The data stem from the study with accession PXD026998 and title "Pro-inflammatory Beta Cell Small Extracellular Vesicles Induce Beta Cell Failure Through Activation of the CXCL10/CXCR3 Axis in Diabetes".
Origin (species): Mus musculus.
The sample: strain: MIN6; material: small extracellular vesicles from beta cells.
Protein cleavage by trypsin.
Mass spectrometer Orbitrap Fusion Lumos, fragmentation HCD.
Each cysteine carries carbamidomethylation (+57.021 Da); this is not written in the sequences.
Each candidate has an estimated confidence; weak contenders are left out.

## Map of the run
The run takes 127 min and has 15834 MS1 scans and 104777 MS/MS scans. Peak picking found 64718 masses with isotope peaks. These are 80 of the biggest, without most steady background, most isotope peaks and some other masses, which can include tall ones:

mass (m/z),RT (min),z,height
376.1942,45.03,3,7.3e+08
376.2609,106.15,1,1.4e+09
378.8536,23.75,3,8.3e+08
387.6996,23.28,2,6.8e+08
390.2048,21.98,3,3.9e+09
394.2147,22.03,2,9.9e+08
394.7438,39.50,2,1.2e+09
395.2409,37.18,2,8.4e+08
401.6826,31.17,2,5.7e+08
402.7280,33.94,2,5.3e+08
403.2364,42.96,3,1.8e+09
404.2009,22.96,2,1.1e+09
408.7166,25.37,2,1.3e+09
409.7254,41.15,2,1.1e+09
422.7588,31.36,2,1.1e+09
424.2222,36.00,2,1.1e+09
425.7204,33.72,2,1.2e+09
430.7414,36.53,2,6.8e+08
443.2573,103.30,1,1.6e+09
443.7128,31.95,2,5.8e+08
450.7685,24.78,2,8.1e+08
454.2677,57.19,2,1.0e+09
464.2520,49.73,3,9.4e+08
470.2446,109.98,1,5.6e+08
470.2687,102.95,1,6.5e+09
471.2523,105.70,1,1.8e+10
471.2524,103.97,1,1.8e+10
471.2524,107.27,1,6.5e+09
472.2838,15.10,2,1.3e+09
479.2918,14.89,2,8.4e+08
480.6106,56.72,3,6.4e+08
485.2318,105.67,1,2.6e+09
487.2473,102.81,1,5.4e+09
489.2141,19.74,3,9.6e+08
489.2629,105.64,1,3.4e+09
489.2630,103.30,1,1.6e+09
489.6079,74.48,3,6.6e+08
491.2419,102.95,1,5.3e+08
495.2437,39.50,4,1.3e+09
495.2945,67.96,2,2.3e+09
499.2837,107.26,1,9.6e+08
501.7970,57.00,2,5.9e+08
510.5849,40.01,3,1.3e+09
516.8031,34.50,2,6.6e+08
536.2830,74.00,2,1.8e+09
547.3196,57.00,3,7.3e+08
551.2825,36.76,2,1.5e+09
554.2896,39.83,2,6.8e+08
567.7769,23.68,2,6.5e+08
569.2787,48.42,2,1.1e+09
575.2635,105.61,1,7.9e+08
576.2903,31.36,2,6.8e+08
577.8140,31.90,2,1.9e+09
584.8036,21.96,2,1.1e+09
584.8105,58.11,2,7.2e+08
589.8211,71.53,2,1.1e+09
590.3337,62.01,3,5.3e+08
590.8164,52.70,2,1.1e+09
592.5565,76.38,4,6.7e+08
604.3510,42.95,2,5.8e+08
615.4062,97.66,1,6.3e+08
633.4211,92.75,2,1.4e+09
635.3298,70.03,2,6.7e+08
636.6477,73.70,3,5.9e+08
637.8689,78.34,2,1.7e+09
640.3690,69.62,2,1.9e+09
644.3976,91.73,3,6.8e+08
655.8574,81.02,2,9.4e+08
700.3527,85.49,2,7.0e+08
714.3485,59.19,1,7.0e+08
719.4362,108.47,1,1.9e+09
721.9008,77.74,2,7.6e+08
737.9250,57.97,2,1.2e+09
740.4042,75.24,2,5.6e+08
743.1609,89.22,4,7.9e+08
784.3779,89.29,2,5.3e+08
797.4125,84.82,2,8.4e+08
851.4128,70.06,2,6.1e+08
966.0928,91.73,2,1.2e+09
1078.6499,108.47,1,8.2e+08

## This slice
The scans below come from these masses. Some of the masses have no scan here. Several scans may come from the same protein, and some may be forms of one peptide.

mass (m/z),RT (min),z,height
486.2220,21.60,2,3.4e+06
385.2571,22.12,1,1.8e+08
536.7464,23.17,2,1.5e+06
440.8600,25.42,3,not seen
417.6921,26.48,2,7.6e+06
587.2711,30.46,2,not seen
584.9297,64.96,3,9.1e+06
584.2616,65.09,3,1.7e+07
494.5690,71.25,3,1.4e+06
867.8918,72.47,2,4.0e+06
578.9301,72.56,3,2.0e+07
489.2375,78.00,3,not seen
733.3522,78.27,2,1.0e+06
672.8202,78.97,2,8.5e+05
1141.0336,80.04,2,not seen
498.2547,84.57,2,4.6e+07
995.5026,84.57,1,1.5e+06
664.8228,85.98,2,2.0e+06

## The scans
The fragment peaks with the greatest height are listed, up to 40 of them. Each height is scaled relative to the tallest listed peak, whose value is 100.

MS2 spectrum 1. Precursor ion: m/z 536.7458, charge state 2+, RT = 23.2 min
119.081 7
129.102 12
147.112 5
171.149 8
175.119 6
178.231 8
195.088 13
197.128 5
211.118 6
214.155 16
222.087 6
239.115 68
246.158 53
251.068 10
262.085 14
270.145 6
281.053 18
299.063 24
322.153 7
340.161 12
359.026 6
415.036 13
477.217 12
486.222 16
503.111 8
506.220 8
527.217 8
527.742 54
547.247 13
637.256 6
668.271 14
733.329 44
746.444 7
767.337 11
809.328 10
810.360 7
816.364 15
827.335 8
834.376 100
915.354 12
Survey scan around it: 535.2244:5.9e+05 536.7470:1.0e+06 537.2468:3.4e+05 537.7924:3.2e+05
Interpretation: THTWGEDAR
Posterior probability: 0.99
From: Neuroendocrine convertase 2 (Pcsk2, P21661)
Labelled peaks: y1 (175.119); a2 (211.118); b2 (239.115); y2 (246.158); b3-H2O (322.153); b3 (340.161); y8-H2O^2+ (477.217); y8^2+ (486.222); precursor-H2O^2+ (527.742); y5 (547.247); y6 (733.329); b7-H2O (809.328); y7-H2O (816.364); b7 (827.335); y7 (834.376)

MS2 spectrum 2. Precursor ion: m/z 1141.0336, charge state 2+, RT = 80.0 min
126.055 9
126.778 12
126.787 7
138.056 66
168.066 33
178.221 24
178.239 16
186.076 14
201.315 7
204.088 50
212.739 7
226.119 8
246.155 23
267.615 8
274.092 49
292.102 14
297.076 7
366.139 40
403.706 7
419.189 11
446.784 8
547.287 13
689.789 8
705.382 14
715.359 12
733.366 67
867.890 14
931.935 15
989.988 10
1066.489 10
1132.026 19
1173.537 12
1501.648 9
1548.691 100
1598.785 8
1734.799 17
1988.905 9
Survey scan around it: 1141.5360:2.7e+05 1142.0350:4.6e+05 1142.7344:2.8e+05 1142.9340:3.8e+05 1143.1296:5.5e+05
Interpretation: VGFDKWPFMTTHTWGEDAR
Posterior probability: 0.90
From: Neuroendocrine convertase 2 (Pcsk2, P21661)
Labelled peaks: y2 (246.155); b4 (419.189); b5 (547.287); b6-H2O (715.359); b6 (733.366); y14^2+ (867.890); y15^2+ (931.935); precursor-H2O^2+ (1132.026); y10 (1173.537); y13 (1548.691); b14 (1734.799)

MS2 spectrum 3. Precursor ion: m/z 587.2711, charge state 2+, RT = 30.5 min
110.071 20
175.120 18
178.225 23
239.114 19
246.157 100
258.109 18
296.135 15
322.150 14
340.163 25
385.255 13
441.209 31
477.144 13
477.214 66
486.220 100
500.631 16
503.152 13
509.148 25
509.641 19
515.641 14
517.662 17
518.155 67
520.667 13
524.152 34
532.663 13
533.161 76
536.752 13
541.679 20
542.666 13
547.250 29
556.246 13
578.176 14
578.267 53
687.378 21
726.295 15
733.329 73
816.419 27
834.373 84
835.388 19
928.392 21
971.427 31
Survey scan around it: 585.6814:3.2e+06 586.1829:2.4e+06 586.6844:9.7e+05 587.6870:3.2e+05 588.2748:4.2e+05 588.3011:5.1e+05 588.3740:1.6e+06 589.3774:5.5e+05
Relative to scan 1, this peptide measures about 101.05 Da heavier. The peaks in common include scan 1's y1, y2, y5, y6, y7 and y8^2+. Shifted by that mass: that scan's b2 to 340.163 (b3 here), b3 to 441.209 (b4 here), b7 to 928.392 (b8 here).
Interpretation: TTHTWGEDAR
Posterior probability: 0.99
From: Neuroendocrine convertase 2 (Pcsk2, P21661)
Labelled peaks: imm. H (110.071); y1 (175.120); int(TH) (239.114); y2 (246.157); b3-H2O (322.150); b3 (340.163); b4 (441.209); y8-H2O^2+ (477.214); y8^2+ (486.220); y9^2+ (536.752); y5 (547.250); precursor-H2O^2+ (578.267); y6 (733.329); y7 (834.373); b8 (928.392); y8 (971.427)

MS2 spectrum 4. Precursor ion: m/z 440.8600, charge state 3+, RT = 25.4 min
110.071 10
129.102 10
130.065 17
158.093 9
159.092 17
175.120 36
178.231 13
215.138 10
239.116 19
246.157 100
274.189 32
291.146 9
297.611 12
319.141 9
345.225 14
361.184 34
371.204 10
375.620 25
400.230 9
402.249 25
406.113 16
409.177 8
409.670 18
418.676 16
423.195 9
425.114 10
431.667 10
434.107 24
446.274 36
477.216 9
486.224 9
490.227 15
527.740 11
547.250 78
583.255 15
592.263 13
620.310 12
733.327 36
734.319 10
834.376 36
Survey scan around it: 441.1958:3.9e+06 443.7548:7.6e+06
Relative to scan 3, the neutral mass is about 147.03 Da heavier. The peaks in common include scan 3's y1, y2, y5, y6, y7 and y8^2+.
Interpretation: M(ox)TTHTWGEDAR
Posterior probability: 0.99
From: Neuroendocrine convertase 2 (Pcsk2, P21661)
Labelled peaks: imm. H (110.071); y1-NH3 (158.093); imm. W (159.092); y1 (175.120); int(TH) (239.116); y2 (246.157); y3 (361.184); y7-NH3^2+ (409.177); y8-H2O^2+ (477.216); y8^2+ (486.224); y4 (490.227); y9-H2O^2+ (527.740); y5 (547.250); y6 (733.327); y7 (834.376)

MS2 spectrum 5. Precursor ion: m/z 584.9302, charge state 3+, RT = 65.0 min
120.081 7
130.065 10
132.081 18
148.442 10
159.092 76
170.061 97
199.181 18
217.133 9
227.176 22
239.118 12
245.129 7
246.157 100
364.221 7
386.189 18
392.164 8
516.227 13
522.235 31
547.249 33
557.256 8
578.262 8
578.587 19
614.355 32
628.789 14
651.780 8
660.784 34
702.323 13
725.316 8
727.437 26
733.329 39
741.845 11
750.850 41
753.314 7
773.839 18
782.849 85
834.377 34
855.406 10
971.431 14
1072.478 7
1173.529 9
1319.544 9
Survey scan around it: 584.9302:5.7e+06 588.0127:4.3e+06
Interpretation: WPFM(ox)TTHTWGEDAR selected as M+2
Posterior probability: 0.99
From: Neuroendocrine convertase 2 (Pcsk2, P21661)
Labelled peaks: imm. F (120.081); imm. W (159.092); int(PF-CO) (217.133); int(PF) (245.129); y2 (246.157); int(PFM(ox)) (392.164); y13^3+ (522.235); y5 (547.249); precursor-H2O^3+ (578.262); precursor-NH3^3+ (578.587); y11-CH4SO^2+ (628.789); y11-H2O^2+ (651.780); y11^2+ (660.784); y12-H2O^2+ (725.316); y6 (733.329); y13-CH4SO^2+ (750.850); b12^2+ (753.314); y13-H2O^2+ (773.839); y13^2+ (782.849); y7 (834.377); y8 (971.431); y9 (1072.478); y10 (1173.529)

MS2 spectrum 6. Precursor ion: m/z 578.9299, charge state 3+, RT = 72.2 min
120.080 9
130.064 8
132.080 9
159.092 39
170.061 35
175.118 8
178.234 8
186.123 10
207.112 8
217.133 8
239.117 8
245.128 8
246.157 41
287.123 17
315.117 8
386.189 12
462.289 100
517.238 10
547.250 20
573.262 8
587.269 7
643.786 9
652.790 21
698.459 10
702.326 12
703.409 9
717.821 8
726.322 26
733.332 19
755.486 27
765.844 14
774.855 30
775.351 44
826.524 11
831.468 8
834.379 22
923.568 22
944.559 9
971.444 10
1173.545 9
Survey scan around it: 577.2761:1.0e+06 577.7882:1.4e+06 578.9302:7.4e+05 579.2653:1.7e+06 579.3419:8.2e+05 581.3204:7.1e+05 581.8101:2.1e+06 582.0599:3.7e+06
Relative to scan 3, this peptide measures about 561.24 Da heavier. Recurring here: scan 3's y1, y2, y5, y6, y7 and y8.
Interpretation: WPFMTTHTWGEDAR
Posterior probability: 0.99
From: Neuroendocrine convertase 2 (Pcsk2, P21661)
Labelled peaks: imm. F (120.080); imm. W (159.092); y1 (175.118); int(PF-CO) (217.133); int(TH) (239.117); int(PF) (245.128); y2 (246.157); y5 (547.250); precursor-NH3^3+ (573.262); y10^2+ (587.269); y11-H2O^2+ (643.786); y11^2+ (652.790); y12-NH3^2+ (717.821); y12^2+ (726.322); y6 (733.332); y13-H2O^2+ (765.844); y13^2+ (774.855); y13^2+ M+1 (775.351); y7 (834.379); y8 (971.444); y10 (1173.545)
Further peaks fit a co-eluting peptide: FSPAGPILSIR [z=2] - y6 (698.459); y7 (755.486); y8 (826.524); y9 (923.568)

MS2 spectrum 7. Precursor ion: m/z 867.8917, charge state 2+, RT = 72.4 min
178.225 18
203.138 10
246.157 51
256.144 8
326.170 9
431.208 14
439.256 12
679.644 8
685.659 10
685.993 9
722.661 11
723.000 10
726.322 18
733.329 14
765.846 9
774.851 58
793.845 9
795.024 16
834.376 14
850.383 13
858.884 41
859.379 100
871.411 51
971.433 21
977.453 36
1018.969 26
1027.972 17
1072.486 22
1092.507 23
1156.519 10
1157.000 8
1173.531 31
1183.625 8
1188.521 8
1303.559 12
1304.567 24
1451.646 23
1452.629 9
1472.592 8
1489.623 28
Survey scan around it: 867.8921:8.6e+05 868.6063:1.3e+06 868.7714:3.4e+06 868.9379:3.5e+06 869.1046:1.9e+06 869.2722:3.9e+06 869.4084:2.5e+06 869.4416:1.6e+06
The same neutral mass as scan 6, in a different charge state and at about the same time. Recurring here: scan 6's y2, y6, y7, y8, y10, y12^2+ and y13^2+.
Interpretation: WPFMTTHTWGEDAR
Posterior probability: 0.99
From: Neuroendocrine convertase 2 (Pcsk2, P21661)
Labelled peaks: y2 (246.157); a2 (256.144); b3 (431.208); y12^2+ (726.322); y6 (733.329); y13-H2O^2+ (765.846); y13^2+ (774.851); y7 (834.376); precursor-H2O^2+ (858.884); precursor-NH3^2+ (859.379); y8 (971.433); y9 (1072.486); y10-NH3 (1156.519); y10 (1173.531); b9 (1188.521); y11 (1304.567); y12 (1451.646); b12 (1489.623)

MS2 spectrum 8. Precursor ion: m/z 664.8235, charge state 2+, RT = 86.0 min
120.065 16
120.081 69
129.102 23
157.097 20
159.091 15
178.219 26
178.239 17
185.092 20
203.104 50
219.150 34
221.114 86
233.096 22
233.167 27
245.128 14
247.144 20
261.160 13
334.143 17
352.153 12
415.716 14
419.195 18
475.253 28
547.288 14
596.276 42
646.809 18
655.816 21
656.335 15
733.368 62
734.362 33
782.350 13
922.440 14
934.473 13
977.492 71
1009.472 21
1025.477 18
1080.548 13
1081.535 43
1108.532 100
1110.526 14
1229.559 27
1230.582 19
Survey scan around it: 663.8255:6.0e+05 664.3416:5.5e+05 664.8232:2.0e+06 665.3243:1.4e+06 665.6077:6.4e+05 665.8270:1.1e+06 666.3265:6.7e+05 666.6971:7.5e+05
Relative to scan 2, the neutral mass is about 952.42 Da lighter. Shared peaks include scan 2's b4, b5 and b6. Shifted by that mass: that scan's y10 to 221.114 (y2 here), y13 to 596.276 (y5 here).
Interpretation: VGFDKWPFMTT
Posterior probability: 0.99
From: Neuroendocrine convertase 2 (Pcsk2, P21661)
Labelled peaks: y1 (120.065); imm. F (120.081); a2 (129.102); b2 (157.097); imm. W (159.091); y2-H2O (203.104); y2 (221.114); int(MT) (233.096); int(PF) (245.128); y3-H2O (334.143); y3 (352.153); b7^2+ (415.716); b4 (419.195); b5 (547.288); y5 (596.276); precursor-H2O^2+ (655.816); b6 (733.368); y6 (782.350); b8 (977.492); y8 (1025.477); b9 (1108.532); y10 (1229.559)

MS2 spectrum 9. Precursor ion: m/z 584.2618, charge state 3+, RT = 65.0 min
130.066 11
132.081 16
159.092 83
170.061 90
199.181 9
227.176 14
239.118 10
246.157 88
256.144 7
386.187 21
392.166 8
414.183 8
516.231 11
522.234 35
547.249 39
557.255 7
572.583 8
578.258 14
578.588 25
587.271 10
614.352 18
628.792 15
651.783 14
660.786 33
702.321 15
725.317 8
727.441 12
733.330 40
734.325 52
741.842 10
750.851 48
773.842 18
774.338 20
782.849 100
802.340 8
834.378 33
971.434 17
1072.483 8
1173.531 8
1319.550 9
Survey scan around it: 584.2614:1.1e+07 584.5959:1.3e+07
Relative to scan 7, the neutral mass is about 15.99 Da heavier. The peaks in common include that scan's y2, y6, y7, y8, y9 and y10. Moved by the same mass, divided by the ion's charge: that scan's y12^2+ to 734.325, y13^2+ to 782.849.
Interpretation: WPFM(ox)TTHTWGEDAR
Posterior probability: 0.99
From: Neuroendocrine convertase 2 (Pcsk2, P21661)
Labelled peaks: imm. W (159.092); y2 (246.157); a2 (256.144); int(PFM(ox)) (392.166); y13^3+ (522.234); y5 (547.249); precursor-H2O^3+ (578.258); precursor-NH3^3+ (578.588); y10^2+ (587.271); y11-CH4SO^2+ (628.792); y11-H2O^2+ (651.783); y11^2+ (660.786); y12-CH4SO^2+ (702.321); y12-H2O^2+ (725.317); y6 (733.330); y12^2+ (734.325); y13-CH4SO^2+ (750.851); y13-H2O^2+ (773.842); y13-NH3^2+ (774.338); y13^2+ (782.849); y7 (834.378); y8 (971.434); y9 (1072.483); y10 (1173.531)

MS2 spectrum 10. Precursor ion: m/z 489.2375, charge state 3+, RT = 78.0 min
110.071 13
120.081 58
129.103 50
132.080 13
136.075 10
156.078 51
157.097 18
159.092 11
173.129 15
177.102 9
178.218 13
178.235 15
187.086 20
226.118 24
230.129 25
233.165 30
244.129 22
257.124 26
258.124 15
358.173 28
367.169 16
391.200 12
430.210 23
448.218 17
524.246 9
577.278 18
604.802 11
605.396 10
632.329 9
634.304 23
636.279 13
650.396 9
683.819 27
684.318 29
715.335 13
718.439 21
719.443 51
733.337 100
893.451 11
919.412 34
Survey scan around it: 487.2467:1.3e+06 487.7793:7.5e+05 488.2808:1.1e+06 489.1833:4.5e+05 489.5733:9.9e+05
Relative to scan 8, the neutral mass is about 137.06 Da heavier. Shared peaks include that scan's b2. Shifted by that mass: scan 8's y1 to 257.124 (y2 here), y2 to 358.173 (y3 here), y5 to 733.337 (y6 here), y6 to 919.412 (y7 here).
Interpretation: VGFDKWPFMTTH
Posterior probability: 0.99
From: Neuroendocrine convertase 2 (Pcsk2, P21661)
Labelled peaks: imm. H (110.071); imm. F (120.081); a2 (129.103); y1 (156.078); b2 (157.097); imm. W (159.092); int(DK) (244.129); y2 (257.124); y3 (358.173); y6^2+ (367.169); int(FDK) (391.200); int(DKW) (430.210); int(GFDK) (448.218); int(FDKW) (577.278); y5 (636.279); y11^2+ (683.819); y11^2+ M+1 (684.318); y6-H2O (715.335); y6 (733.337); y7 (919.412)

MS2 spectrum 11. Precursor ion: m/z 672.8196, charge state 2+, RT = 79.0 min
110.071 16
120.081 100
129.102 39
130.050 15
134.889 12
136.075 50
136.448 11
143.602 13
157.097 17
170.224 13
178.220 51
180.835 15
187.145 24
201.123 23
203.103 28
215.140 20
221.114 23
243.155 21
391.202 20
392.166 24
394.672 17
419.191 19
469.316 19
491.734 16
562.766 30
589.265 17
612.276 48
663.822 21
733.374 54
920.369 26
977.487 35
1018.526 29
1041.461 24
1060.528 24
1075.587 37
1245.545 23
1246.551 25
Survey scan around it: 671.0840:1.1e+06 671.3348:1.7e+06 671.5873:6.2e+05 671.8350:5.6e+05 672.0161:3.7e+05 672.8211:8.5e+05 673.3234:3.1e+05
Relative to scan 8, the neutral mass is about 15.99 Da heavier. The peaks in common include scan 8's b2, b4, b6, b8 and y2. Shifted by that mass: that scan's y5 to 612.276, y8 to 1041.461, y10 to 1245.545.
Interpretation: VGFDKWPFM(ox)TT
Posterior probability: 0.99
From: Neuroendocrine convertase 2 (Pcsk2, P21661)
Labelled peaks: imm. F (120.081); a2 (129.102); b2 (157.097); y2-H2O (203.103); y2 (221.114); int(PFM(ox)) (392.166); b4 (419.191); b9^2+ (562.766); y5 (612.276); precursor-H2O^2+ (663.822); b6 (733.374); b8 (977.487); y8 (1041.461); b9-CH4SO (1060.528); y10 (1245.545); y10 M+1 (1246.551)

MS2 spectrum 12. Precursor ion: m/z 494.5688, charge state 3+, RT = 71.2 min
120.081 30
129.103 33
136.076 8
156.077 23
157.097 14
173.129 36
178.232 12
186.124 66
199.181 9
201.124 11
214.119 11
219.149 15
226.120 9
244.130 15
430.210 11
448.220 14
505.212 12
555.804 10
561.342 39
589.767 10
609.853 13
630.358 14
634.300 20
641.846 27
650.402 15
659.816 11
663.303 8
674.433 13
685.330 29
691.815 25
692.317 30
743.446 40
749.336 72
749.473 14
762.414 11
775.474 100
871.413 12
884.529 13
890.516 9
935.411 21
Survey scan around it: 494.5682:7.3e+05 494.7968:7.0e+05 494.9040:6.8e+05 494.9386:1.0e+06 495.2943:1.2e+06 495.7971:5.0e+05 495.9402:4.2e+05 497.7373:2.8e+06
Compared with scan 10, this peptide measures about 15.99 Da heavier. Shared peaks include scan 10's b2 and y1. Moved by the same mass, divided by the ion's charge: scan 10's y6 to 749.336, y7 to 935.411, y11^2+ to 691.815.
Interpretation: VGFDKWPFM(ox)TTH
Posterior probability: 0.99
From: Neuroendocrine convertase 2 (Pcsk2, P21661)
Labelled peaks: imm. F (120.081); a2 (129.103); y1 (156.077); b2 (157.097); int(DKW) (430.210); int(GFDK) (448.220); y4 (505.212); y9^2+ (589.767); y11-CH4SO^2+ (659.816); y10^2+ (663.303); y6-CH4SO (685.330); y11^2+ (691.815); y11^2+ M+1 (692.317); y6 (749.336); y7-CH4SO (871.413); y7 (935.411)

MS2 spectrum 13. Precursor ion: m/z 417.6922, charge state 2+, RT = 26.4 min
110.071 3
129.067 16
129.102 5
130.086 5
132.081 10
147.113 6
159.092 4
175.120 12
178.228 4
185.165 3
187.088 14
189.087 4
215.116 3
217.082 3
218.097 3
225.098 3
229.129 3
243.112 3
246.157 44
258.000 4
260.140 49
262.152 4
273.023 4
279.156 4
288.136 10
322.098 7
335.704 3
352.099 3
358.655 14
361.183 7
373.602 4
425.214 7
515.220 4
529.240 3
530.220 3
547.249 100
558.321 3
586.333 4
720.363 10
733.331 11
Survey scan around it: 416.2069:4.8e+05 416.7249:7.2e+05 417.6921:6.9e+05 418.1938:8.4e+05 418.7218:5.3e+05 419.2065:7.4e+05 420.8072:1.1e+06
Relative to scan 1, the neutral mass is about 238.11 Da lighter. The peaks in common include that scan's y1, y2, y5 and y6.
Interpretation: TWGEDAR
Posterior probability: 0.98
From: Neuroendocrine convertase 2 (Pcsk2, P21661)
Labelled peaks: imm. W (159.092); y1 (175.120); y2-NH3 (229.129); y2 (246.157); a2 (260.140); b2 (288.136); y6-NH3^2+ (358.655); y3 (361.183); y5-H2O (529.240); y5-NH3 (530.220); y5 (547.249); y6 (733.331)

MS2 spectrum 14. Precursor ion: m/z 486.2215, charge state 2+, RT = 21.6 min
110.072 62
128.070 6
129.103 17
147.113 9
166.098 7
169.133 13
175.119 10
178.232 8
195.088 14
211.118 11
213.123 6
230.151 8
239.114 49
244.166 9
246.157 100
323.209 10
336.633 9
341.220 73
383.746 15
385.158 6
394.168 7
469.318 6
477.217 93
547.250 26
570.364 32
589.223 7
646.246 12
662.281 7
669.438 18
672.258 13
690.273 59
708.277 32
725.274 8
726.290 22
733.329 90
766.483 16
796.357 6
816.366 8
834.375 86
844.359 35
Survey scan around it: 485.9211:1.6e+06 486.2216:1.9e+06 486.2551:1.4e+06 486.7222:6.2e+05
Against scan 1, this peptide measures about 101.05 Da lighter. The peaks in common include that scan's y1, y2, y5, y6 and y7. Shifted by that mass: that scan's b3 to 239.114 (b2 here), b7 to 726.290 (b6 here).
Interpretation: HTWGEDAR
Posterior probability: 0.99
From: Neuroendocrine convertase 2 (Pcsk2, P21661)
Labelled peaks: imm. H (110.072); y1 (175.119); a2 (211.118); b2 (239.114); y2 (246.157); precursor-H2O^2+ (477.217); y5 (547.250); b6-H2O (708.277); b6 (726.290); y6 (733.329); y7-H2O (816.366); y7 (834.375)

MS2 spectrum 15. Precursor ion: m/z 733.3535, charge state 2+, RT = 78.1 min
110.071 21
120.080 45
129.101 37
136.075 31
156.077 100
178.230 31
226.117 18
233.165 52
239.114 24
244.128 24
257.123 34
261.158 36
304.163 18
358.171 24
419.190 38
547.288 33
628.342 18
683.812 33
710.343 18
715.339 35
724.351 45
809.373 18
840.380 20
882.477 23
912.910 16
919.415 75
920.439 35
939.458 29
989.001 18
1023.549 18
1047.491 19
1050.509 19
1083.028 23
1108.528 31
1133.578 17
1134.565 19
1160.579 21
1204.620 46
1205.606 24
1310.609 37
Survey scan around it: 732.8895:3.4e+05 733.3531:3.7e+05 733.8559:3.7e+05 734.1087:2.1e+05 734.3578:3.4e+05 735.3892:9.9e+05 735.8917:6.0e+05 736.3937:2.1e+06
Same neutral mass as scan 10, in a different charge state and at about the same time. The peaks in common include scan 10's y1, y2, y3, y7 and y11^2+.
Interpretation: VGFDKWPFMTTH
Posterior probability: 0.98
From: Neuroendocrine convertase 2 (Pcsk2, P21661)
Labelled peaks: imm. H (110.071); imm. F (120.080); a2 (129.101); y1 (156.077); y2-H2O (239.114); int(DK) (244.128); y2 (257.123); b3 (304.163); y3 (358.171); b4 (419.190); b5 (547.288); y11^2+ (683.812); b6-H2O (715.339); precursor-H2O^2+ (724.351); y7 (919.415); y8 (1047.491); b9 (1108.528); b11 (1310.609)

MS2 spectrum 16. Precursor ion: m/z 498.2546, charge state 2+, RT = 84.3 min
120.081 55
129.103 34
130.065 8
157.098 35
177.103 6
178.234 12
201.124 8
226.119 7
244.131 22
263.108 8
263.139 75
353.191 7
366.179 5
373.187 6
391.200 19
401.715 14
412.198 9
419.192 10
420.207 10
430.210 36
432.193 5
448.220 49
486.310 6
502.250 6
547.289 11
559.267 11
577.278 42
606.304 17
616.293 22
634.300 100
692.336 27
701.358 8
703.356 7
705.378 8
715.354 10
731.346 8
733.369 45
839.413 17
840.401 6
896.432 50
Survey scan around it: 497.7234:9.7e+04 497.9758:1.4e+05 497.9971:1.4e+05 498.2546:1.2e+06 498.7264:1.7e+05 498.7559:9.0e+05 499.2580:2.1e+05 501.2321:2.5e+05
Relative to scan 8, the neutral mass is about 333.14 Da lighter. Shared peaks include that scan's b2, b4, b5 and b6. Shifted by that mass: that scan's y5 to 263.139 (y2 here), y8 to 692.336 (y5 here), y10 to 896.432 (y7 here).
Interpretation: VGFDKWPF
Posterior probability: 0.99
From: Neuroendocrine convertase 2 (Pcsk2, P21661)
Labelled peaks: imm. F (120.081); a2 (129.103); b2 (157.098); int(DK) (244.131); y2 (263.139); a4 (391.200); b4 (419.192); y6^2+ (420.207); int(DKW) (430.210); int(GFDK) (448.220); b5 (547.289); int(FDKW) (577.278); y5 (692.336); a6 (705.378); b6-H2O (715.354); b6 (733.369); y6 (839.413); y7 (896.432)

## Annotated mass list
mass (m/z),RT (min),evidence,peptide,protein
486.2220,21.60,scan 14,HTWGEDAR,Pcsk2
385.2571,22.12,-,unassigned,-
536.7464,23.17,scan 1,THTWGEDAR,Pcsk2
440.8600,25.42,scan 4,M(ox)TTHTWGEDAR,Pcsk2
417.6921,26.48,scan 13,TWGEDAR,Pcsk2
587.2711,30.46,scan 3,TTHTWGEDAR,Pcsk2
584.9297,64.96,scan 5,WPFM(ox)TTHTWGEDAR selected as M+2,Pcsk2
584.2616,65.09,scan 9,WPFM(ox)TTHTWGEDAR,Pcsk2
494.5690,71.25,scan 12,VGFDKWPFM(ox)TTH,Pcsk2
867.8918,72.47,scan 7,WPFMTTHTWGEDAR,Pcsk2
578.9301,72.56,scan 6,WPFMTTHTWGEDAR,Pcsk2
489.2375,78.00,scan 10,VGFDKWPFMTTH,Pcsk2
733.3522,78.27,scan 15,VGFDKWPFMTTH,Pcsk2
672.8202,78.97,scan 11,VGFDKWPFM(ox)TT,Pcsk2
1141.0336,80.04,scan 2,VGFDKWPFMTTHTWGEDAR,Pcsk2
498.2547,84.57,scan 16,VGFDKWPF,Pcsk2
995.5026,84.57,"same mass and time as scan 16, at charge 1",VGFDKWPF,Pcsk2
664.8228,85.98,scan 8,VGFDKWPFMTT,Pcsk2

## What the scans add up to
- Scans 1, 2, 3, 4, 5, 6, 7, 8, 9, 10, 11, 12, 13, 14, 15 and 16: 10 peptides of Neuroendocrine convertase 2 (Pcsk2, P21661). These scans cover residues 546-564 of its 637 residues.